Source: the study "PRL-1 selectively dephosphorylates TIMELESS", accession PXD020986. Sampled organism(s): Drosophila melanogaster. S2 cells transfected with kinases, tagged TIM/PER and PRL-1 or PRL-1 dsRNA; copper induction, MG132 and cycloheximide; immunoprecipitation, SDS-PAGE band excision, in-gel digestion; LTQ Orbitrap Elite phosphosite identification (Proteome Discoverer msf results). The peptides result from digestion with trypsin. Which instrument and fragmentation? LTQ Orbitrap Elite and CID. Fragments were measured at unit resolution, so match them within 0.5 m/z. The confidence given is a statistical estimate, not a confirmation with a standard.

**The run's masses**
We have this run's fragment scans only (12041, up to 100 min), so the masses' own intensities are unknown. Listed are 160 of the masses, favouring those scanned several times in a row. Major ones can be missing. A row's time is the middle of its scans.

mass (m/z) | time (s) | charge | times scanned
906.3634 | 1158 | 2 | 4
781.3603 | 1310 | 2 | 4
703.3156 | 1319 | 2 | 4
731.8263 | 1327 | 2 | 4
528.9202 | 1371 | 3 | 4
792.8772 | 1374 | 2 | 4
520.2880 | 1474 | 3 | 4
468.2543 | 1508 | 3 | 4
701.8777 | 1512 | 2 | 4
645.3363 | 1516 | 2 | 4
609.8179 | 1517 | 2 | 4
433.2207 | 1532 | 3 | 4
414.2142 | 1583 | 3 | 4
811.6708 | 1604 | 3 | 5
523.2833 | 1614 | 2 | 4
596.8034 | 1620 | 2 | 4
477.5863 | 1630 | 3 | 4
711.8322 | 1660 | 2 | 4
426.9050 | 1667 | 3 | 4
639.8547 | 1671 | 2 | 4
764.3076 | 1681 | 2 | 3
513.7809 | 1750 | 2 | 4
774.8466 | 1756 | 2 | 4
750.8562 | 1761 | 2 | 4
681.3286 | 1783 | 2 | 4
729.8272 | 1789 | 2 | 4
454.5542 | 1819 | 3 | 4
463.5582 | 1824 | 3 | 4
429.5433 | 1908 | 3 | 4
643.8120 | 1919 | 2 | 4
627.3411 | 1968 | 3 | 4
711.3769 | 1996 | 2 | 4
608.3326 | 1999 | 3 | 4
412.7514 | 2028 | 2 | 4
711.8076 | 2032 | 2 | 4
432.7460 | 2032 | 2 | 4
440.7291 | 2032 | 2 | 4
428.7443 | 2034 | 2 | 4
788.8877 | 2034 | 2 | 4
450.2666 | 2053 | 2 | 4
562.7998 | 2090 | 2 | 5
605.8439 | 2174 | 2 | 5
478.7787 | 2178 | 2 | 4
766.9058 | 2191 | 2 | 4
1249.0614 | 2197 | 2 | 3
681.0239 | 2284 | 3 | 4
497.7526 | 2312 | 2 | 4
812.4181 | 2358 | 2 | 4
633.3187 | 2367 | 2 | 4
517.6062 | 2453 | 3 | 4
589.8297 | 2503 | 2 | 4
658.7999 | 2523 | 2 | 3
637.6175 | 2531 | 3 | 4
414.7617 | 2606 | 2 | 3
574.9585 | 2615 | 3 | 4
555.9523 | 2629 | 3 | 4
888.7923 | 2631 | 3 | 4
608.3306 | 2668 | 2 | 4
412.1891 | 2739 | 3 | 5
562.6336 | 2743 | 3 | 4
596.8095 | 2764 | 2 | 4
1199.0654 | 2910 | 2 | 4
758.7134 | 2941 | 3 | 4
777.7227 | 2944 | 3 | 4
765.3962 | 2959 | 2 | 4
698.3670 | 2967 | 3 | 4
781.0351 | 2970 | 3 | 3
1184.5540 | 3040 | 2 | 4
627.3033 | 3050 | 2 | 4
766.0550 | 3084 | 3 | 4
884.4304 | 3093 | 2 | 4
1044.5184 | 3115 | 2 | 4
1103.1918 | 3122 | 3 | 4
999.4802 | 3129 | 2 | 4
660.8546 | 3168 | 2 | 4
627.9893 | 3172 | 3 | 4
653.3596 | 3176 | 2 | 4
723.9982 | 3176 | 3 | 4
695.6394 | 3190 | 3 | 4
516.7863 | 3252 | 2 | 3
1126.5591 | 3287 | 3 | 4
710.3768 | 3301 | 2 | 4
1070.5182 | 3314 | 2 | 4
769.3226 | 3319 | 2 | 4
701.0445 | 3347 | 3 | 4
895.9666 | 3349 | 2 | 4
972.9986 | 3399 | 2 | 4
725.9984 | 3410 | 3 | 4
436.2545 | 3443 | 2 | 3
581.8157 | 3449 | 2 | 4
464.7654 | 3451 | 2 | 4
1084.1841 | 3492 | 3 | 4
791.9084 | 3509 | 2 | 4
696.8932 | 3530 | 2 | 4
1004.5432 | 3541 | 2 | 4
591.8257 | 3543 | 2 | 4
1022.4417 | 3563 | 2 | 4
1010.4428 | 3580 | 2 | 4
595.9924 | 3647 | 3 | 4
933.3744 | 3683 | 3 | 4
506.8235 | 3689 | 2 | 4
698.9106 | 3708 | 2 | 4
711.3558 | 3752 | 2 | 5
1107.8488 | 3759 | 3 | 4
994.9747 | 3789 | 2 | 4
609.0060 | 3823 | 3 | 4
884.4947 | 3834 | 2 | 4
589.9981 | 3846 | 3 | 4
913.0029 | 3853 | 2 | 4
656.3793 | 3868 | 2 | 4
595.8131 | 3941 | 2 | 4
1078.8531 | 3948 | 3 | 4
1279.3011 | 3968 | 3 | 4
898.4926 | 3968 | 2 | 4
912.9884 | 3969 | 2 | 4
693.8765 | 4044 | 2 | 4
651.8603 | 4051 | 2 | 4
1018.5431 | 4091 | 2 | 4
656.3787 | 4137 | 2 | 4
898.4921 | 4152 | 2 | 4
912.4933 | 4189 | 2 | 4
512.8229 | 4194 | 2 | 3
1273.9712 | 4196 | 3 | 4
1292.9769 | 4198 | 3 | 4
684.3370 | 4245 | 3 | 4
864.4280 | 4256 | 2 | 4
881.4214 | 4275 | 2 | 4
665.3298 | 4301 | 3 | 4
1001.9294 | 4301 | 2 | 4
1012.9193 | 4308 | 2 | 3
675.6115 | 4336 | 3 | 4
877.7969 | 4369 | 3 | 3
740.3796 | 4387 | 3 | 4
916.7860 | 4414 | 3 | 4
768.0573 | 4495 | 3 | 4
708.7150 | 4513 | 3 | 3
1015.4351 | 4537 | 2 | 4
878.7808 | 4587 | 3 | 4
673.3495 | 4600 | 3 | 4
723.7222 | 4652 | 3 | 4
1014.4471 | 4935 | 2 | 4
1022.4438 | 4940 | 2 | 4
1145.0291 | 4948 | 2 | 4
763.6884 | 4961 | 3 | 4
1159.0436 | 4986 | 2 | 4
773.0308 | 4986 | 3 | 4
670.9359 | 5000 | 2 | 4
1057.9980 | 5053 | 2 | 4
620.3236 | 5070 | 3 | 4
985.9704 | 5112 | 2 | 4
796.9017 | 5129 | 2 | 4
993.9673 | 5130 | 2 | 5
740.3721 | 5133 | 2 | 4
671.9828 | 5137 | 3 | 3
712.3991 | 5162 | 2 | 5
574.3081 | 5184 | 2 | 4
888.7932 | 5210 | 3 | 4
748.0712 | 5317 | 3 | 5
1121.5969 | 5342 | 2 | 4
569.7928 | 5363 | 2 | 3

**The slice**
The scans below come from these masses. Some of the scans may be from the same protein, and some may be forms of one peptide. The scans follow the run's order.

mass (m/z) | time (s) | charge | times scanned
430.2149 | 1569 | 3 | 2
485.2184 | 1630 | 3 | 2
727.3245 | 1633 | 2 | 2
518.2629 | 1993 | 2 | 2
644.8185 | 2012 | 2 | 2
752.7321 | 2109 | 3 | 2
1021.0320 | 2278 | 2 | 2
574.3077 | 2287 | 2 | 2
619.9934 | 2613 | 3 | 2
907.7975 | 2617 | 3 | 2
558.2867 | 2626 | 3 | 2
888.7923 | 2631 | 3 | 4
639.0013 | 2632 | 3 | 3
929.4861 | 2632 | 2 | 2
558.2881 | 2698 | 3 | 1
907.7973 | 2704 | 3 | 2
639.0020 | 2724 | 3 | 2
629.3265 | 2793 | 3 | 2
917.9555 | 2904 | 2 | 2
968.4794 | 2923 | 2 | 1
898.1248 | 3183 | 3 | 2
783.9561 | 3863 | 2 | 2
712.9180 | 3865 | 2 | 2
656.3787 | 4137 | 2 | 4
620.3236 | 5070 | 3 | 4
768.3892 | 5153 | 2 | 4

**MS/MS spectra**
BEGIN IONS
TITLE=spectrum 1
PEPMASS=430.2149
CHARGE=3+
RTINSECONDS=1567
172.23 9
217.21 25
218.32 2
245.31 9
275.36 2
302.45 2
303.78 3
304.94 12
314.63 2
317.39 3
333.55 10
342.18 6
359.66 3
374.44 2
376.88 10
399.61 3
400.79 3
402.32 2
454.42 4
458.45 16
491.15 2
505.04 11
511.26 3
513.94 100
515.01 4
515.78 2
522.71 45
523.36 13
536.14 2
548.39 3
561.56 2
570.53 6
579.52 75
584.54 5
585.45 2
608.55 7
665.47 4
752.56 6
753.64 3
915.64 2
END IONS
Fragment annotation:
317.39  y3 +GIK
454.42  y4 +H
608.55  y6 +PG
304.94  y6 2+
665.47  y7 +G
333.55  y7 2+
752.56  y8 +S
376.88  y8 2+
915.64  y9 +Y
458.45  y9 2+
522.71  y10 2+ +E
579.52  y11 2+ +L
245.31  b2 +ML
374.44  b3 +E
513.94  y10-H2O 2+
570.53  y11-H2O 2+
217.21  a2
753.64  y8 13C
Call: MLEYSGPGHGIK
Assignment confidence: 0.99
Other possibilities: nothing close
From: Period circadian protein (per, P07663)

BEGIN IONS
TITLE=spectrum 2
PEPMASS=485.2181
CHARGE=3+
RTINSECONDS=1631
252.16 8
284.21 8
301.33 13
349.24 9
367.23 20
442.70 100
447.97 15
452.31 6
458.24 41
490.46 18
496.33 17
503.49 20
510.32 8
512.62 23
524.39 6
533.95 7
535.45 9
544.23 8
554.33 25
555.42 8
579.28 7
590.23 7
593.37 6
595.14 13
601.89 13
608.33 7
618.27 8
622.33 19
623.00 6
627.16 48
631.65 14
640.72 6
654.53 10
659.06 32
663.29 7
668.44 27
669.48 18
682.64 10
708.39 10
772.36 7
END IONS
Fragment annotation:
554.33  y4
682.64  y5 +K
544.23  y8 2+ +EM(+15.99)E
601.89  y9 2+ +D
659.06  y10 2+ +N
252.16  b2 +HN
367.23  b3 +D
496.33  b4 +E
772.36  b6 +M(+15.99)E
524.39  b8 2+ +KF
654.53  b10 2+ +M(+15.99)L
349.24  b3-H2O
555.42  y4 13C
Call: HNDEM(+15.99)EKFM(+15.99)LK
Assignment confidence: 0.99
Other possibilities: nothing close
From: Period circadian protein (per, P07663)

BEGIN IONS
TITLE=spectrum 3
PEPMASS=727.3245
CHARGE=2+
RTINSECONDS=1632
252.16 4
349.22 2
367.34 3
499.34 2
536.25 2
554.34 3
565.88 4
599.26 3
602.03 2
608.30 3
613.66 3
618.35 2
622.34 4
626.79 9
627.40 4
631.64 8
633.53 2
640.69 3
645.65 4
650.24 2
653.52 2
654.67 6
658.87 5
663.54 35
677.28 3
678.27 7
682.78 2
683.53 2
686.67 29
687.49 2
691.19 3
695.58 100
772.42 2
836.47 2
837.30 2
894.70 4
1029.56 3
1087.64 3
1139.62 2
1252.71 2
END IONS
Same neutral mass as scan 2, in a different charge state and at about the same time. Shared peaks include scan 2's b2, b3, b6, y4 and y10 2+.
Fragment annotation:
554.34  y4
1087.64  y8
658.87  y10 2+ +ND
252.16  b2 +HN
367.34  b3 +D
772.42  b6 +EM(+15.99)E
349.22  b3-H2O
1029.56  b8-H2O
Call: HNDEM(+15.99)EKFM(+15.99)LK
Assignment confidence: 0.90
Other possibilities: nothing close
From: Period circadian protein (per, P07663)

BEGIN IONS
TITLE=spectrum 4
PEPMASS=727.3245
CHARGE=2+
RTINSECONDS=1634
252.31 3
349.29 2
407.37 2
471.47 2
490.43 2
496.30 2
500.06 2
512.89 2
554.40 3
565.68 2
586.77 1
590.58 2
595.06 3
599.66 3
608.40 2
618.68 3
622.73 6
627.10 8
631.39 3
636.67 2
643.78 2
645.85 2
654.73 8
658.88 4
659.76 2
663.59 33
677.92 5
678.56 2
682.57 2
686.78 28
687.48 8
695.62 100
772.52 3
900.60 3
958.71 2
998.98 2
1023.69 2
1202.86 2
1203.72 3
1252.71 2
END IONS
The same precursor as scan 3 and at about the same time. Recurring here: that scan's b2, b6, y4 and y10 2+.
Fragment annotation:
554.40  y4
958.71  y7 +M(+15.99)EK
658.88  y10 2+ +NDE
252.31  b2 +HN
496.30  b4 +DE
772.52  b6 +M(+15.99)E
900.60  b7 +K
654.73  b10 2+ +FM(+15.99)L
Call: HNDEM(+15.99)EKFM(+15.99)LK
Assignment confidence: 0.90
Other possibilities: nothing close
From: Period circadian protein (per, P07663)

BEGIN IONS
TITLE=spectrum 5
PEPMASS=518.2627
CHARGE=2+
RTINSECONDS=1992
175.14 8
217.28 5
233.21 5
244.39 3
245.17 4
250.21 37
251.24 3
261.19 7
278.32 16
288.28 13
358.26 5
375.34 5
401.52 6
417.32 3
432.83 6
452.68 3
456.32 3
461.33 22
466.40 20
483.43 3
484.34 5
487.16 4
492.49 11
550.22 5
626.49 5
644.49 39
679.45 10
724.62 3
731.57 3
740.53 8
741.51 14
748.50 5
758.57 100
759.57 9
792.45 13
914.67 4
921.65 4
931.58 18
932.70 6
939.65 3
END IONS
Fragment annotation:
175.14  y1 +R
288.28  y2 +L
401.52  y3 +L
644.49  y5 +EN
758.57  y6 +N
921.65  y7 +Y
461.33  y7 2+
278.32  b2 +NY
748.50  b6
626.49  y5-H2O
740.53  y6-H2O
741.51  y6-NH3
261.19  b2-NH3
375.34  b3-NH3
731.57  b6-NH3
250.21  a2
759.57  y6 13C
Call: NYNENLLR
Assignment confidence: 0.99
Other possibilities: nothing close
From: Period circadian protein (per, P07663)

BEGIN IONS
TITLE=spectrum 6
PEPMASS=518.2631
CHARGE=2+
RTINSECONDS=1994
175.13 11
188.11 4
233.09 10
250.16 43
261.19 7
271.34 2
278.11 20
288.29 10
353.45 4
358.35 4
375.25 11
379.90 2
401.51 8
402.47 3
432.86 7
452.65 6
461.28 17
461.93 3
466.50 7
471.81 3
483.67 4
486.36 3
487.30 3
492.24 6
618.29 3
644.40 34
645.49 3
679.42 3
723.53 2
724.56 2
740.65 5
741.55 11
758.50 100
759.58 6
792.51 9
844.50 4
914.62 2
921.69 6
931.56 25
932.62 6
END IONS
Same precursor as scan 5 and at about the same time. Shared peaks include scan 5's b2, y1, y2, y3, y5, y6, y7 and y7 2+.
Fragment annotation:
175.13  y1 +R
288.29  y2 +L
401.51  y3 +L
644.40  y5 +EN
758.50  y6 +N
379.90  y6 2+
921.69  y7 +Y
461.28  y7 2+
278.11  b2 +NY
271.34  y2-NH3
741.55  y6-NH3
261.19  b2-NH3
375.25  b3-NH3
618.29  b5-NH3
844.50  b7-NH3
250.16  a2
402.47  y3 13C
645.49  y5 13C
759.58  y6 13C
Call: NYNENLLR
Assignment confidence: 0.99
Other possibilities: nothing close
From: Period circadian protein (per, P07663)

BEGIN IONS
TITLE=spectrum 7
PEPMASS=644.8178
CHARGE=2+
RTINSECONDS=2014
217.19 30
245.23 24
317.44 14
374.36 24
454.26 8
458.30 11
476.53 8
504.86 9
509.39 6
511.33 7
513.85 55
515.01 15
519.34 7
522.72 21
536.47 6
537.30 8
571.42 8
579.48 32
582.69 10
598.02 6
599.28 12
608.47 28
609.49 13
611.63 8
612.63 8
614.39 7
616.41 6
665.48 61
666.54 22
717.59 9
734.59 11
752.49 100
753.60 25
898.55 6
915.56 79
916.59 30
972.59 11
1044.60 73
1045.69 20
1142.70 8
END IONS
Same neutral mass as scan 1, in a different charge state, but 7 min later. The peaks in common include that scan's y4, y6, y7, y8, y9, y9 2+, y10 2+ and y11 2+.
Fragment annotation:
317.44  y3 +GIK
454.26  y4 +H
511.33  y5 +G
608.47  y6 +P
665.48  y7 +G
752.49  y8 +S
915.56  y9 +Y
458.30  y9 2+
1044.60  y10 +E
522.72  y10 2+
579.48  y11 2+ +L
245.23  b2 +ML
374.36  b3 +E
537.30  b4 +Y
972.59  b9
1142.70  b11 +GI
898.55  y9-NH3
513.85  y10-H2O 2+
519.34  b4-H2O
217.19  a2
509.39  a4
609.49  y6 13C
666.54  y7 13C
753.60  y8 13C
916.59  y9 13C
1045.69  y10 13C
Call: MLEYSGPGHGIK
Assignment confidence: 0.99
Other possibilities: nothing close
From: Period circadian protein (per, P07663)

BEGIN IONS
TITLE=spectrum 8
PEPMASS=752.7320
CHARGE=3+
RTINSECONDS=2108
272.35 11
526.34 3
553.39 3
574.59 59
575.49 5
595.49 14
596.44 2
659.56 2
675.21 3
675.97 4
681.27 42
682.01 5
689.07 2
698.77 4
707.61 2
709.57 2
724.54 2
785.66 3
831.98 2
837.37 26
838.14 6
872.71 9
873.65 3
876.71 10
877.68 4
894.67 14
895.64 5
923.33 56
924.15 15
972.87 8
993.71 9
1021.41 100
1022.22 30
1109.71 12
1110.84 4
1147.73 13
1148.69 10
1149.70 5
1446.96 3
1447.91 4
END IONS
Fragment annotation:
272.35  y2 +PR
595.49  y5 +PPE
724.54  y6 +E
1147.73  y10
574.59  y10 2+
837.37  y15 2+
872.71  y16 2+ +A
923.33  y17 2+ +T
972.87  y18 2+ +V
1021.41  y19 2+ +P
1109.71  b11
681.27  y19 3+ or b7
596.44  y5 13C
1110.84  b11 13C
1148.69  y10 13C
Call: SKPVTAPAELDPPKTEPPEPR
Assignment confidence: 0.99
Other possibilities: nothing close
From: Period circadian protein (per, P07663)

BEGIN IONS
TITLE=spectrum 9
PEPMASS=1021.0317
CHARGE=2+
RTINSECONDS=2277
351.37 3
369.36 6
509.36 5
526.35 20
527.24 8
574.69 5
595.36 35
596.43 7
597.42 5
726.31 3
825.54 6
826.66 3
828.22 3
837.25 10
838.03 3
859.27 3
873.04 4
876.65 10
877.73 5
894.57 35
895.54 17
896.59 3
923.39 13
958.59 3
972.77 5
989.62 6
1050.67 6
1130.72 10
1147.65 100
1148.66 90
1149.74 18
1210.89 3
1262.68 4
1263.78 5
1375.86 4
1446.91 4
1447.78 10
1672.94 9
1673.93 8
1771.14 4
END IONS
Compared with scan 8, the neutral mass is about 215.13 Da lighter. Shared peaks include that scan's y5, y10, y10 2+, y15 2+, y17 2+ and y18 2+. Moved by the same mass: that scan's b11 to 894.57 (b9 here).
Fragment annotation:
595.36  y5
825.54  y7 +TE
1050.67  y9 +PK
1147.65  y10 +P
574.69  y10 2+
1262.68  y11 +D
1375.86  y12 +L
1672.94  y15 +PAE
837.25  y15 2+
923.39  y17 2+ +TA
972.77  y18 2+ +V
369.36  b4
894.57  b9
1446.91  b14
1130.72  y10-NH3
351.37  b4-H2O
509.36  a6
876.65  b9-H2O or b17-H2O 2+
596.43  y5 13C
826.66  y7 13C
895.54  b9 13C
1148.66  y10 13C
1673.93  y15 13C
Call: PVTAPAELDPPKTEPPEPR
Assignment confidence: 0.99
Other possibilities: nothing close
From: Period circadian protein (per, P07663)

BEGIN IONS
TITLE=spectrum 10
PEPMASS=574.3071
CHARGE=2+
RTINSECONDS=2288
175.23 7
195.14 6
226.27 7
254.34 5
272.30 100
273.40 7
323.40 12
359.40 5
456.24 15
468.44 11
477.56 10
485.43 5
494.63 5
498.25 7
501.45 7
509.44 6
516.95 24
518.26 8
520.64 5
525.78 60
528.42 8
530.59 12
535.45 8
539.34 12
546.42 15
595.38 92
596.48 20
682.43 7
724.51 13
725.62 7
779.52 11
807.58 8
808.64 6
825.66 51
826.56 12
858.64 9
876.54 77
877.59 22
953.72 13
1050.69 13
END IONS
Against scan 9, this peptide measures about 893.45 Da lighter. Shared peaks include that scan's y5, y7 and y9. Moved by the same mass, divided by the ion's charge: scan 9's y18 2+ to 525.78 (y9 2+ here).
Fragment annotation:
175.23  y1 +R
272.30  y2 +P
498.25  y4 +PE
595.38  y5 +P
724.51  y6 +E
825.66  y7 +T
953.72  y8 +K
477.56  y8 2+
1050.69  y9 +P
525.78  y9 2+
195.14  b2 +PP
323.40  b3 +K
876.54  b8
254.34  y2-H2O
807.58  y7-H2O
468.44  y8-H2O 2+
516.95  y9-H2O 2+
535.45  b5-H2O
858.64  b8-H2O
596.48  y5 13C
725.62  y6 13C
826.56  y7 13C
877.59  b8 13C
Call: PPKTEPPEPR
Assignment confidence: 0.99
Other possibilities: nothing close
From: Period circadian protein (per, P07663)

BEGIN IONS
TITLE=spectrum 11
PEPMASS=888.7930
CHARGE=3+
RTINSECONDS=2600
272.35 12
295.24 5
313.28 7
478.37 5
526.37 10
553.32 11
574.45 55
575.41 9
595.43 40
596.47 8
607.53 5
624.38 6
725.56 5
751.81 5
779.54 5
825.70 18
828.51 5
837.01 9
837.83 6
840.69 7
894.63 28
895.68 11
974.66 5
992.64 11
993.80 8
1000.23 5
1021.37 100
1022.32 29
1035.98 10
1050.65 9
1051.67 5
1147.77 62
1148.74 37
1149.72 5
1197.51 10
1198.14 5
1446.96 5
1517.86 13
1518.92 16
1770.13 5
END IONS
Relative to scan 8, this peptide measures about 408.18 Da heavier. Shared peaks include scan 8's y2, y5, y10, y10 2+, y15 2+ and y19 2+. Shifted by that mass: that scan's b11 to 1517.86 (b14 here).
Fragment annotation:
272.35  y2 +PR
595.43  y5 +PPE
825.70  y7 +TE
1050.65  y9 +PK
1147.77  y10 +P
574.45  y10 2+
837.01  y15 2+
1021.37  y19 2+
295.24  b2 +FF
624.38  b5 +NSK
992.64  b9
1517.86  b14
1035.98  b19 2+
1197.51  b22 2+ +PPE
779.54  y14-H2O 2+
478.37  b4-H2O
607.53  b5-NH3
974.66  b9-H2O
993.80  b9 13C
1051.67  y9 13C
1148.74  y10 13C
Call: FFNSKPVTAPAELDPPKTEPPEPR
Assignment confidence: 0.90
Other possibilities: nothing close
From: Period circadian protein (per, P07663)

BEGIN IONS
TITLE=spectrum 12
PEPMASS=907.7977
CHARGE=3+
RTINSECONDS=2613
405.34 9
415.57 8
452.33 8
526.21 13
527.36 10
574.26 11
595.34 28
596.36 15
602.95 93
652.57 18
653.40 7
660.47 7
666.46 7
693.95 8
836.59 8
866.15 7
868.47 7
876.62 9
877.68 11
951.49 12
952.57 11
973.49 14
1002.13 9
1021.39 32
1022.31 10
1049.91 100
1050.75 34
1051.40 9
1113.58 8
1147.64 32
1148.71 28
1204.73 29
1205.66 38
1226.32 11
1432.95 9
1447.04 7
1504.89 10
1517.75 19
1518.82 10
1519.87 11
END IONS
Fragment annotation:
595.34  y5
1204.73  y10
602.95  y10 2+
660.47  y11 2+ +D
1432.95  y12 +L
951.49  y17 2+
1049.91  y19 2+ +PV
1113.58  y20 2+ +K
1517.75  b14
1518.82  b14 13C
Call: FFNSKPVTAPAELDPPKTE(+57.02)PPEPR
Assignment confidence: 0.10
Other possibilities: FFNSKPVTAPAELDPPK(+57.02)TEPPEPR, probability 0.10; FFNSKPVTAPAELD(+57.02)PPKTEPPEPR, probability 0.05; FFNSKPVTAPAELDPPKTEPPE(+57.02)PR, probability 0.05
From: Period circadian protein (per, P07663), if the peptide is right

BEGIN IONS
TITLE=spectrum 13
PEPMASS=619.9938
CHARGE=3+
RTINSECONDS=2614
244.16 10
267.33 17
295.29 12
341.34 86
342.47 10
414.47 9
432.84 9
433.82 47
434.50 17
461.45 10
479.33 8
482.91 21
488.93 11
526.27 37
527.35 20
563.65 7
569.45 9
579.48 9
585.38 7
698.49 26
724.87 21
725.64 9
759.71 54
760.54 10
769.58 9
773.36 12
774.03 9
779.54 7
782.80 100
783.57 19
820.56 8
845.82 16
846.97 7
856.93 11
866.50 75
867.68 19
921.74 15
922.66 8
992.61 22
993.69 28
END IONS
Against scan 11, this peptide measures about 806.40 Da lighter. Recurring here: that scan's b2 and b9. Shifted by that mass, divided by the ion's charge: scan 11's y9 to 244.16 (y2 here), y10 to 341.34 (y3 here), y15 2+ to 433.82 (y8 2+ here).
Fragment annotation:
244.16  y2 +PK
341.34  y3 +P
569.45  y5 +LD
698.49  y6 +E
769.58  y7 +A
866.50  y8 +P
433.82  y8 2+
782.80  y15 2+
295.29  b2 +FF
820.56  b7
461.45  b8 2+ +T
992.61  b9 +A
759.71  b14 2+
856.93  b16 2+ +PP
479.33  b4-NH3
267.33  a2
867.68  y8 13C
Call: FFNSKPVTAPAELDPPK
Assignment confidence: 0.99
Other possibilities: nothing close
From: Period circadian protein (per, P07663)

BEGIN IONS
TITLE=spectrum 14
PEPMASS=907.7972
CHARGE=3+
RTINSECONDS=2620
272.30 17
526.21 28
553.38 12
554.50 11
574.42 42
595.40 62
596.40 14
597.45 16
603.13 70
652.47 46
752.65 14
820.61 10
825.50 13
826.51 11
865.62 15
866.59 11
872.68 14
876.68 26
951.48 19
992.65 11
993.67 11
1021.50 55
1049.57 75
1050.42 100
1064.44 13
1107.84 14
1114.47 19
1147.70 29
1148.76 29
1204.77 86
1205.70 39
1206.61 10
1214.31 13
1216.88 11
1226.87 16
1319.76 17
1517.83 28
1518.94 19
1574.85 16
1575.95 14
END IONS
Fragment annotation:
272.30  y2 +PR
595.40  y5 +PPE
825.50  y7 +TE
1147.70  y10 +PPK
574.42  y10 2+
1319.76  y11 +D(+57.02)
865.62  y15 2+
951.48  y17 2+ +TA
1049.57  y19 2+ +PV
1214.31  y22 2+ +NSK
820.61  b7
992.65  b9 +TA
1574.85  b14
1064.44  b19 2+
1216.88  b22-H2O 2+
1575.95  b14 13C
Call: FFNSKPVTAPAELD(+57.02)PPKTEPPEPR
Assignment confidence: 0.20
Other possibilities: FFNSKPVTAPAELDPPK(+57.02)TEPPEPR, probability 0.15
From: Period circadian protein (per, P07663), if the peptide is right

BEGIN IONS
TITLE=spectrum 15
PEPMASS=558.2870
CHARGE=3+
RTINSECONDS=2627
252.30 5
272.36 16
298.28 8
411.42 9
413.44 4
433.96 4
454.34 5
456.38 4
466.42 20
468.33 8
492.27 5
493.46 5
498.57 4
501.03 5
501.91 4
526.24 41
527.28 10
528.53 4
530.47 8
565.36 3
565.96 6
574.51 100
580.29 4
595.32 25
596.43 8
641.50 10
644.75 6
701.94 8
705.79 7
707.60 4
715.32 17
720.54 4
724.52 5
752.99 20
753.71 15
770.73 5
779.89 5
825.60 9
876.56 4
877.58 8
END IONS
Compared with scan 9, the neutral mass is about 368.21 Da lighter. The peaks in common include scan 9's y5, y7 and y10 2+.
Fragment annotation:
272.36  y2 +PR
595.32  y5 +PPE
724.52  y6 +E
825.60  y7 +T
413.44  y7 2+
574.51  y10 2+ +PPK
752.99  y13 2+ +ELD
298.28  b3 +PAE
411.42  b4 +L
720.54  b7 +DPP
466.42  b9-H2O 2+
526.24  y9 2+ or y14 3+
596.43  y5 13C
Call: PAELDPPKTEPPEPR
Assignment confidence: 0.99
Other possibilities: nothing close
From: Period circadian protein (per, P07663)

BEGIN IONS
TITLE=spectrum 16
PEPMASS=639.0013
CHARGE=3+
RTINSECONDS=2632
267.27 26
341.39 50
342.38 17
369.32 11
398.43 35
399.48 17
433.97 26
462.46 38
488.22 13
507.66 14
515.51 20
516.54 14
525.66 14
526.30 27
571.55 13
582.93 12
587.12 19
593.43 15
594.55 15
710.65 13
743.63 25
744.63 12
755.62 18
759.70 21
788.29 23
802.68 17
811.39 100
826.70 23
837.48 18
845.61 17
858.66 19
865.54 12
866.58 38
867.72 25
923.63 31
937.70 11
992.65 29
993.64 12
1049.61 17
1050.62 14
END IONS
Fragment annotation:
341.39  y3 +PPK
866.58  y8
433.97  y8 2+
937.70  y9 +A
710.65  y13 2+
811.39  y15 2+ +NS
1049.61  b9
525.66  b9 2+
788.29  b14 2+
267.27  a2
867.72  y8 13C
1050.62  b9 13C
Call: FFNSK(+57.02)PVTAPAELDPPK
Assignment confidence: 0.15
Other possibilities: FFNSKPVTAPAELD(+57.02)PPK, probability 0.10; FFNSKPVTAPAE(+57.02)LDPPK, probability 0.10
From: Period circadian protein (per, P07663), if the peptide is right

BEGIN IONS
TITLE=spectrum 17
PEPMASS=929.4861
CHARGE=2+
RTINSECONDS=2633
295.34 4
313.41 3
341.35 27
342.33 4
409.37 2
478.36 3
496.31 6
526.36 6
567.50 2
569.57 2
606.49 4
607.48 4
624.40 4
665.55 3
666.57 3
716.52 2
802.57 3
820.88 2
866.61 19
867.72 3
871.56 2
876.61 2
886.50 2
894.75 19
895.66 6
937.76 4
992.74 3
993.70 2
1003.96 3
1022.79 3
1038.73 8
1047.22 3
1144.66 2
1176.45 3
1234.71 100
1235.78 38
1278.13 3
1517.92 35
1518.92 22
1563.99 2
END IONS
The same neutral mass as scan 13, in a different charge state and at about the same time. The peaks in common include that scan's b2, b9, y3 and y8.
Fragment annotation:
341.35  y3 +PPK
866.61  y8
937.76  y9 +A
1038.73  y10 +T
1234.71  y12 +PV
1563.99  y15 +NSK
295.34  b2 +FF
409.37  b3 +N
496.31  b4 +S
624.40  b5 +K
992.74  b9
1517.92  b14
716.52  y14-H2O 2+
478.36  b4-H2O
606.49  b5-H2O
802.57  b7-H2O
867.72  y8 13C
1235.78  y12 13C
1518.92  b14 13C
Call: FFNSKPVTAPAELDPPK
Assignment confidence: 0.99
Other possibilities: nothing close
From: Period circadian protein (per, P07663)

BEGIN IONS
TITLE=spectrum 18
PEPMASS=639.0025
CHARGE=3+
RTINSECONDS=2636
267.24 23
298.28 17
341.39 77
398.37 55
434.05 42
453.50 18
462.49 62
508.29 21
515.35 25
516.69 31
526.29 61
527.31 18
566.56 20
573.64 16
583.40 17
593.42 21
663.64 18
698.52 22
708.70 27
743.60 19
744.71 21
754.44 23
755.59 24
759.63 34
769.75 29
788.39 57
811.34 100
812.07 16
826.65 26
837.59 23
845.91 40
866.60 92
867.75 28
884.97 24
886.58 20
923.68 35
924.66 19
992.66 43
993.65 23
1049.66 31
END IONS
Fragment annotation:
341.39  y3 +PPK
698.52  y6 +ELD
769.75  y7 +A
866.60  y8 +P
434.05  y8 2+
1049.66  b9
788.39  b14 2+
884.97  b16 2+ +PP
867.75  y8 13C
Call: (+57.02)-FFNSKPVTAPAELDPPK
Assignment confidence: 0.10
Other possibilities: FFNSKPVTAPAE(+57.02)LDPPK, probability 0.10; FFNSK(+57.02)PVTAPAELDPPK, probability 0.10; FFNSKPVTAPAELD(+57.02)PPK, probability 0.10
From: Period circadian protein (per, P07663), if the peptide is right

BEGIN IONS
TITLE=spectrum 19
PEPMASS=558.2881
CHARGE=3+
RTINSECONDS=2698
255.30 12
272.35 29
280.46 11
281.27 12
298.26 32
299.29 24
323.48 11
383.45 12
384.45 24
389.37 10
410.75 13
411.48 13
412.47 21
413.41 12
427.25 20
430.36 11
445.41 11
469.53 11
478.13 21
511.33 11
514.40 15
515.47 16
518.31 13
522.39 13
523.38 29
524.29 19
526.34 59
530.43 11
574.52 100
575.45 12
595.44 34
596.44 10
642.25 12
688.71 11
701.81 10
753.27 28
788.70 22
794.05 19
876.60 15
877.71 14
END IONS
Same precursor as scan 15. The peaks in common include scan 15's b3, y2, y5, y10 2+ and y13 2+.
Fragment annotation:
272.35  y2 +PR
595.44  y5 +PPE
574.52  y10 2+
688.71  y12 2+ +LD
753.27  y13 2+ +E
788.70  y14 2+ +A
298.26  b3 +PAE
596.44  y5 13C
Call: PAELDPPKTEPPEPR
Assignment confidence: 0.99
Other possibilities: nothing close
From: Period circadian protein (per, P07663)

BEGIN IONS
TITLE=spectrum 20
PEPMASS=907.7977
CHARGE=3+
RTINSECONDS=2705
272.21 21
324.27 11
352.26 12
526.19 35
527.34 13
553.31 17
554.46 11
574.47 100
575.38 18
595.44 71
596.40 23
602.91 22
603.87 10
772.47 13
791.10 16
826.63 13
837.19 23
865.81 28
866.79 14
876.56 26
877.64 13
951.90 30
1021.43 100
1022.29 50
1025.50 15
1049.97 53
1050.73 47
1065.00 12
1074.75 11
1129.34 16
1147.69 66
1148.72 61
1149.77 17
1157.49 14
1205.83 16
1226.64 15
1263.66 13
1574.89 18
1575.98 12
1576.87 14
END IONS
Fragment annotation:
272.21  y2 +PR
595.44  y5 +PPE
1147.69  y10
837.19  y15 2+
1021.43  y19 2+
791.10  y22 3+ +NSK
352.26  b2 +(+57.02)-FF
553.31  b4 +NS
1574.89  b14
324.27  a2
526.19  y14 3+ or y9 2+
596.40  y5 13C
Call: (+57.02)-FFNSKPVTAPAELDPPKTEPPEPR
Assignment confidence: 0.40
Other possibilities: nothing close
From: Period circadian protein (per, P07663), if the peptide is right

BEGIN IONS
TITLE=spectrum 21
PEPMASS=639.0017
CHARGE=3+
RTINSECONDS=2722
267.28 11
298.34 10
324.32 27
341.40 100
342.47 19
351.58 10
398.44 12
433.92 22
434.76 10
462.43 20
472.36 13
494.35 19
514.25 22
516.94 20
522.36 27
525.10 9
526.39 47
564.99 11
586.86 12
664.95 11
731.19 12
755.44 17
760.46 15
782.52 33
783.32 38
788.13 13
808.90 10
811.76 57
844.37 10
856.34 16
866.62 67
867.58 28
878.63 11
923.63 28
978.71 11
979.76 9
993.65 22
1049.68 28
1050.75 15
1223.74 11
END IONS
Fragment annotation:
341.40  y3 +PPK
866.62  y8
433.92  y8 2+
782.52  y15 2+
522.36  y15 3+
856.34  y16 2+ +F
978.71  b8
1049.68  b9 +A
788.13  b14 2+
760.46  b6-H2O
564.99  b10-H2O 2+
664.95  b12-H2O 2+
324.32  a2 or y3-NH3
867.58  y8 13C
1050.75  b9 13C
Call: (+57.02)-FFNSKPVTAPAELDPPK
Assignment confidence: 0.35
Other possibilities: nothing close
From: Period circadian protein (per, P07663), if the peptide is right

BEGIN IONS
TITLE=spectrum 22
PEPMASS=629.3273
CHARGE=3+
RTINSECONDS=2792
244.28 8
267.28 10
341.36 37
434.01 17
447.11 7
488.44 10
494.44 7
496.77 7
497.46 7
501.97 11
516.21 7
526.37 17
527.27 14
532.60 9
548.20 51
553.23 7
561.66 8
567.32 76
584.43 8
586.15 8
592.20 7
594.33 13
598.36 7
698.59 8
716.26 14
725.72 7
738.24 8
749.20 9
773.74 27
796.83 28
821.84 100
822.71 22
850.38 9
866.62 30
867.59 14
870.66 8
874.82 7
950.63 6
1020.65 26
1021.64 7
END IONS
Fragment annotation:
244.28  y2 +PK
341.36  y3 +P
698.59  y6 +ELD
866.62  y8 +PA
434.01  y8 2+
725.72  y14 2+
1020.65  b9
716.26  b13 2+
821.84  b15 2+ +DP
870.66  b16 2+ +P
501.97  b9-H2O 2+
586.15  b11-H2O 2+
773.74  b14 2+ or y15-H2O 2+
867.59  y8 13C
Call: (+27.99)-FFNSKPVTAPAELDPPK
Assignment confidence: 0.45
Other possibilities: FFNS(+27.99)KPVTAPAELDPPK, probability 0.25; FFNSKPVT(+27.99)APAELDPPK, probability 0.10
From: Period circadian protein (per, P07663), if the peptide is right

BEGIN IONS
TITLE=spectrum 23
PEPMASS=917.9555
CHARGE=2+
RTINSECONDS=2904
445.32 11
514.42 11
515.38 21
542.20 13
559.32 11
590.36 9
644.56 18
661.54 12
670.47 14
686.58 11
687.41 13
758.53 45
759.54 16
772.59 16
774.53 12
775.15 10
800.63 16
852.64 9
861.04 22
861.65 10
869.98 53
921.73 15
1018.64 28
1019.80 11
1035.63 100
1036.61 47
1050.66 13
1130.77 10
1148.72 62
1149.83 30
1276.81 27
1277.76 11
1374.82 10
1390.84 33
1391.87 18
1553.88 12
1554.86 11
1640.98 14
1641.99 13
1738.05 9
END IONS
Against scan 6, the neutral mass is about 799.38 Da heavier. Recurring here: scan 6's y5, y6 and y7.
Fragment annotation:
515.38  y4
644.56  y5 +E
758.53  y6 +N
921.73  y7 +Y
1035.63  y8 +N
1148.72  y9 +L
1276.81  y10 +Q
1390.84  y11 +N
1553.88  y12 +Y
1640.98  y13 +S
1738.05  y14 +P
445.32  b4
559.32  b5 +N
687.41  b6 +Q
800.63  b7 +L
1018.64  y8-NH3
1130.77  y9-H2O
542.20  b5-NH3
670.47  b6-NH3
759.54  y6 13C
1019.80  y8-NH3 13C
1036.61  y8 13C
1149.83  y9 13C
1277.76  y10 13C
1391.87  y11 13C
1554.86  y12 13C
1641.99  y13 13C
Call: PPSYNQLNYNENLLR
Assignment confidence: 0.99
Other possibilities: nothing close
From: Period circadian protein (per, P07663)

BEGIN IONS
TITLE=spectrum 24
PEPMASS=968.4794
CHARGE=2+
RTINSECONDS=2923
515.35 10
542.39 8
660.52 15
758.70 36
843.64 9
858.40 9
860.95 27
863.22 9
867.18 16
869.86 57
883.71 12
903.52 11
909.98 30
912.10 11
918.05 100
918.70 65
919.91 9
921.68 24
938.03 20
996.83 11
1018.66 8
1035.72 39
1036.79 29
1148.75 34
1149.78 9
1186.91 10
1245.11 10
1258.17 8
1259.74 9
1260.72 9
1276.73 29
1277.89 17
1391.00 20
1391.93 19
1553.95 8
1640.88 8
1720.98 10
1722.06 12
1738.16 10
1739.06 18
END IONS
Against scan 23, this peptide measures about 101.05 Da heavier. The peaks in common include that scan's y7, y8, y9, y10, y11, y12, y13 and y14. Moved by the same mass: scan 23's b5 to 660.52 (b6 here).
Fragment annotation:
515.35  y4
758.70  y6 +NE
921.68  y7 +Y
1035.72  y8 +N
1148.75  y9 +L
1276.73  y10 +Q
1391.00  y11 +N
1553.95  y12 +Y
1640.88  y13 +S
1738.16  y14 +P
869.86  y14 2+
918.05  y15 2+ +P
660.52  b6
903.52  y7-H2O
1018.66  y8-NH3
1259.74  y10-NH3
1720.98  y14-NH3
883.71  b8-H2O
1036.79  y8 13C
1149.78  y9 13C
1260.72  y10-NH3 13C
1277.89  y10 13C
1391.93  y11 13C
1722.06  y14-NH3 13C
Call: TPPSYNQLNYNENLLR
Assignment confidence: 0.99
Other possibilities: nothing close
From: Period circadian protein (per, P07663)

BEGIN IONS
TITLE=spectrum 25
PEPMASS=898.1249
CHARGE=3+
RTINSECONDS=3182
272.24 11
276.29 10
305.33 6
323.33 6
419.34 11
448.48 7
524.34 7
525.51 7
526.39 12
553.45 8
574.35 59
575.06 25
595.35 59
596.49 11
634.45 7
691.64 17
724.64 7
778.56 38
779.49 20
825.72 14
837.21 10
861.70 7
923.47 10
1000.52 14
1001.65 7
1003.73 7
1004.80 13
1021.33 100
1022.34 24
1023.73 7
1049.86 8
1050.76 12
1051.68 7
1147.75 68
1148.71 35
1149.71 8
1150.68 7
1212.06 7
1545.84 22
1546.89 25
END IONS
Fragment annotation:
272.24  y2 +PR
595.35  y5 +PPE
724.64  y6 +E
825.72  y7 +T
1050.76  y9 +PK
1147.75  y10 +P
574.35  y10 2+
837.21  y15 2+
923.47  y17 2+ +TA
1021.33  y19 2+ +PV
323.33  b2 +(+27.99)-FF
524.34  b4 +NS
1545.84  b14
1049.86  b19 2+
305.33  b2-H2O
419.34  b3-H2O
634.45  b5-H2O
1003.73  b9-NH3
861.70  b16-H2O 2+
596.49  y5 13C
1051.68  y9 13C
1148.71  y10 13C
1546.89  b14 13C
Call: (+27.99)-FFNSKPVTAPAELDPPKTEPPEPR
Assignment confidence: 0.30
Other possibilities: FFNS(+27.99)KPVTAPAELDPPKTEPPEPR, probability 0.10
From: Period circadian protein (per, P07663), if the peptide is right

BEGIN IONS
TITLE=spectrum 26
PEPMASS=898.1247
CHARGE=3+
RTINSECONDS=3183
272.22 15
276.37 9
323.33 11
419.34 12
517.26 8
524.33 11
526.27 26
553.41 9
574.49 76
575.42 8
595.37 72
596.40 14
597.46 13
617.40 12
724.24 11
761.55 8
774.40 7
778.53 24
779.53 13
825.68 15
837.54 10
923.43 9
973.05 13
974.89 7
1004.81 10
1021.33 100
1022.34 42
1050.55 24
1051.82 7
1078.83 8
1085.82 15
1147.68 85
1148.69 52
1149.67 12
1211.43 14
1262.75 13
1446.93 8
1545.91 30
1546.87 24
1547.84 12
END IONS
Fragment annotation:
272.22  y2 +PR
595.37  y5 +PPE
825.68  y7 +TE
1050.55  y9 +PK
1147.68  y10 +P
574.49  y10 2+
1262.75  y11 +D
923.43  y17 2+
1021.33  y19 2+ +PV
323.33  b2 +(+27.99)-FF
524.33  b4 +NS
1545.91  b14
1211.43  b22 2+
419.34  b3-H2O
526.27  y14 3+ or y9 2+
596.40  y5 13C
1148.69  y10 13C
1546.87  b14 13C
Call: (+27.99)-FFNSKPVTAPAELDPPKTEPPEPR
Assignment confidence: 0.30
Other possibilities: FFNS(+27.99)KPVTAPAELDPPKTEPPEPR, probability 0.05
From: Period circadian protein (per, P07663), if the peptide is right

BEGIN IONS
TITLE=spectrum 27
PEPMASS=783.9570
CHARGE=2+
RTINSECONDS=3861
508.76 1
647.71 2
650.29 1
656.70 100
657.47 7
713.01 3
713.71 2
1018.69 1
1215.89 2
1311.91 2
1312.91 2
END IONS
Fragment annotation:
1018.69  y9
1311.91  y12 +PPV
656.70  y12 2+
713.01  y13 2+ +I
647.71  y12-H2O 2+
Call: AAIPPVTLTESLLNK
Assignment confidence: 0.90
Other possibilities: nothing close
From: Period circadian protein (per, P07663)

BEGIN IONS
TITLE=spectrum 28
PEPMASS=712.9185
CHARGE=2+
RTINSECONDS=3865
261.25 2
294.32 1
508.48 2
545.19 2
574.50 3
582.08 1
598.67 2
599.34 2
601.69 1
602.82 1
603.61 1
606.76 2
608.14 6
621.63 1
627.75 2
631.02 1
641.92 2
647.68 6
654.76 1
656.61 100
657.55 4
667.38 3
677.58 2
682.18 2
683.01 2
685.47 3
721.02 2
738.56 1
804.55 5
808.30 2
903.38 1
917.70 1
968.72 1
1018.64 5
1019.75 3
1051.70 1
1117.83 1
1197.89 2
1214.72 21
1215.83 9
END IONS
Fragment annotation:
261.25  y2 +NK
574.50  y5 +SLL
804.55  y7 +TE
1018.64  y9 +TL
1214.72  y11 +PV
608.14  y11 2+
656.61  y12 2+ +P
1051.70  b10
685.47  y6-H2O
647.68  y12-H2O 2+
1019.75  y9 13C
1215.83  y11 13C
Call: IPPVTLTESLLNK
Assignment confidence: 0.99
Other possibilities: nothing close
From: Period circadian protein (per, P07663)

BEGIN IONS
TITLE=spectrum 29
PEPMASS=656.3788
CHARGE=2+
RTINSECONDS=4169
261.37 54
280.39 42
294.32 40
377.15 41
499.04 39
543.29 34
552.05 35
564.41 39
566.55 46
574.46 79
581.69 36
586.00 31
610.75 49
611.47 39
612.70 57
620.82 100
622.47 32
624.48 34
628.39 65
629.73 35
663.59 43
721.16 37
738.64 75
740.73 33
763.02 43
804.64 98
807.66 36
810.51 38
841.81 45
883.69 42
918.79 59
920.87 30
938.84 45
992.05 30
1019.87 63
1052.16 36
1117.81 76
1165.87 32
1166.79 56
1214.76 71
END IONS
Against scan 28, the neutral mass is about 113.08 Da lighter. Recurring here: that scan's y2, y5, y7 and y11. Moved by the same mass: that scan's b10 to 938.84 (b9 here).
Fragment annotation:
261.37  y2 +NK
574.46  y5 +SLL
804.64  y7 +TE
1117.81  y10 +VTL
1214.76  y11 +P
294.32  b3 +PPV
738.64  b7
938.84  b9 +SL
1165.87  b11 +LN
920.87  b9-H2O
Call: PPVTLTESLLNK
Assignment confidence: 0.99
Other possibilities: nothing close
From: Period circadian protein (per, P07663)

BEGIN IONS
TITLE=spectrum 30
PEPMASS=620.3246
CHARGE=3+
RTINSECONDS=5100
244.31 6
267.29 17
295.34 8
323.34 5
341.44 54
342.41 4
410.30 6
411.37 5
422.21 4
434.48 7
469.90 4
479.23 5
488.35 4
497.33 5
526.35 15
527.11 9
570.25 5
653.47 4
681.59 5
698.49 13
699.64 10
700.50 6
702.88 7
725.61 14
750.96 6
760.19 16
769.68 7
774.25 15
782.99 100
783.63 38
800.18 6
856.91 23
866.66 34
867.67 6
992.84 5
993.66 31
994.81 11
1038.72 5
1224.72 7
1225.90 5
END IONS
Relative to scan 13, this peptide measures about 0.99 Da heavier. Shared peaks include that scan's b2, b14 2+, y2, y3, y6, y7, y8 and y15 2+.
Fragment annotation:
244.31  y2 +PK
341.44  y3 +P
698.49  y6 +ELD
769.68  y7 +A
866.66  y8 +P
1038.72  y10 +TA
725.61  y14 2+
782.99  y15 2+ +N(+0.98)
295.34  b2 +FF
410.30  b3 +N(+0.98)
497.33  b4 +S
993.66  b9
760.19  b14 2+
323.34  y3-H2O
681.59  y6-NH3
774.25  y15-H2O 2+
267.29  a2
856.91  y16 2+ or b16 2+
867.67  y8 13C
994.81  b9 13C
Call: FFN(+0.98)SKPVTAPAELDPPK
Assignment confidence: 0.98
Other possibilities: nothing close
From: Period circadian protein (per, P07663)

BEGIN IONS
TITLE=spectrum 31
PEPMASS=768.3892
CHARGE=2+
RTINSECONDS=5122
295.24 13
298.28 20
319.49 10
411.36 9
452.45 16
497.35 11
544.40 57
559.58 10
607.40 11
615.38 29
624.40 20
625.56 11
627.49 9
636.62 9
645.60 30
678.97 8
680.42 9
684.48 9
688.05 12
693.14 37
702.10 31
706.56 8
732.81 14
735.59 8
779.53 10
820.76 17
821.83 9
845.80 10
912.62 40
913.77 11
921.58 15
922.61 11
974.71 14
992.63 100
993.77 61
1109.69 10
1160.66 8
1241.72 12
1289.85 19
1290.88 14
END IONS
Against scan 17, the neutral mass is about 322.19 Da lighter. Shared peaks include scan 17's b2, b5 and b9. Moved by the same mass: scan 17's y8 to 544.40 (y5 here), y9 to 615.38 (y6 here), y12 to 912.62 (y9 here), y15 to 1241.72 (y12 here).
Fragment annotation:
544.40  y5
615.38  y6 +A
912.62  y9 +PVT
1241.72  y12 +NSK
295.24  b2 +FF
624.40  b5 +NSK
921.58  b8 +PVT
992.63  b9 +A
1160.66  b11 +PA
1289.85  b12 +E
645.60  b12 2+
702.10  b13 2+ +L
1109.69  y11-H2O
607.40  b5-NH3
693.14  b13-H2O 2+
913.77  y9 13C
922.61  b8 13C
993.77  b9 13C
1290.88  b12 13C
Call: FFNSKPVTAPAELD
Assignment confidence: 0.99
Other possibilities: nothing close
From: Period circadian protein (per, P07663)

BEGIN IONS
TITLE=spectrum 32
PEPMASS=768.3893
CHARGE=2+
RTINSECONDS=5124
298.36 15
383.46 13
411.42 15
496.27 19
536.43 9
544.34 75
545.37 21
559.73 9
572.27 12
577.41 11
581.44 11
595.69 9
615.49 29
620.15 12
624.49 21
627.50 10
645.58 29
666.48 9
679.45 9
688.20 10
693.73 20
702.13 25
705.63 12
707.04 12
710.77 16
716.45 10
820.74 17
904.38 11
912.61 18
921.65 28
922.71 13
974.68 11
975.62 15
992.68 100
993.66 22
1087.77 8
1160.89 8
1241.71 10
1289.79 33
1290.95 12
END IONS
The same precursor as scan 31 and at about the same time. Shared peaks include scan 31's b11, b12, b12 2+, b13 2+, y5, y6, y9 and y12.
Fragment annotation:
544.34  y5
615.49  y6 +A
716.45  y7 +T
912.61  y9 +PV
1241.71  y12 +NSK
496.27  b4
624.49  b5 +K
921.65  b8 +PVT
992.68  b9 +A
1160.89  b11 +PA
1289.79  b12 +E
645.58  b12 2+
702.13  b13 2+ +L
974.68  b9-H2O
975.62  b9-NH3
545.37  y5 13C
922.71  b8 13C
993.66  b9 13C
1290.95  b12 13C
Call: FFNSKPVTAPAELD
Assignment confidence: 0.99
Other possibilities: nothing close
From: Period circadian protein (per, P07663)

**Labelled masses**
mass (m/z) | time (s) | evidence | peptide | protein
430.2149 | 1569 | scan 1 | MLEYSGPGHGIK | per
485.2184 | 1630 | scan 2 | HNDEM(+15.99)EKFM(+15.99)LK | per
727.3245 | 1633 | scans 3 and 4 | HNDEM(+15.99)EKFM(+15.99)LK | per
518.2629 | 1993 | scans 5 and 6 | NYNENLLR | per
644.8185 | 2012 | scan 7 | MLEYSGPGHGIK | per
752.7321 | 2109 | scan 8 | SKPVTAPAELDPPKTEPPEPR | per
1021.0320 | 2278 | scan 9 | PVTAPAELDPPKTEPPEPR | per
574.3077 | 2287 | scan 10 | PPKTEPPEPR | per
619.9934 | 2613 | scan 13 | FFNSKPVTAPAELDPPK | per
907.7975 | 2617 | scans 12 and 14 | FFNSKPVTAPAELD(+57.02)PPKTEPPEPR (only a guess) | per, if the peptide is right
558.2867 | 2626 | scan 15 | PAELDPPKTEPPEPR | per
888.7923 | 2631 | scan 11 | FFNSKPVTAPAELDPPKTEPPEPR | per
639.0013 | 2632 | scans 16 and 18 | FFNSK(+57.02)PVTAPAELDPPK (only a guess) | per, if the peptide is right
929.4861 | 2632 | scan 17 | FFNSKPVTAPAELDPPK | per
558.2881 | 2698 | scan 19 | PAELDPPKTEPPEPR | per
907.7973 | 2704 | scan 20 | (+57.02)-FFNSKPVTAPAELDPPKTEPPEPR (only a guess) | per, if the peptide is right
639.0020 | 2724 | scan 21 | (+57.02)-FFNSKPVTAPAELDPPK (only a guess) | per, if the peptide is right
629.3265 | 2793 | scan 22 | (+27.99)-FFNSKPVTAPAELDPPK (only a guess) | per, if the peptide is right
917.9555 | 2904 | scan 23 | PPSYNQLNYNENLLR | per
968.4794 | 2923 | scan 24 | TPPSYNQLNYNENLLR | per
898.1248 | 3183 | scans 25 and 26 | (+27.99)-FFNSKPVTAPAELDPPKTEPPEPR (only a guess) | per, if the peptide is right
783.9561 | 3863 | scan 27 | AAIPPVTLTESLLNK | per
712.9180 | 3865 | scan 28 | IPPVTLTESLLNK | per
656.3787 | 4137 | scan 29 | PPVTLTESLLNK | per
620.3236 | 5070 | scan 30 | FFN(+0.98)SKPVTAPAELDPPK | per
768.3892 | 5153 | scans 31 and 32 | FFNSKPVTAPAELD | per

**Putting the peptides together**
- Scans 1, 2, 3, 4, 5, 6, 7, 8, 9, 10, 11, 13, 15, 17, 19, 23, 24, 27, 28, 29, 30, 31 and 32: 15 peptides of Period circadian protein (per, P07663). These scans cover residues 610-649, 763-788 and 811-822 of its 1224 residues. Scans 12, 14, 16, 18, 20, 21, 22, 25 and 26 may belong here too.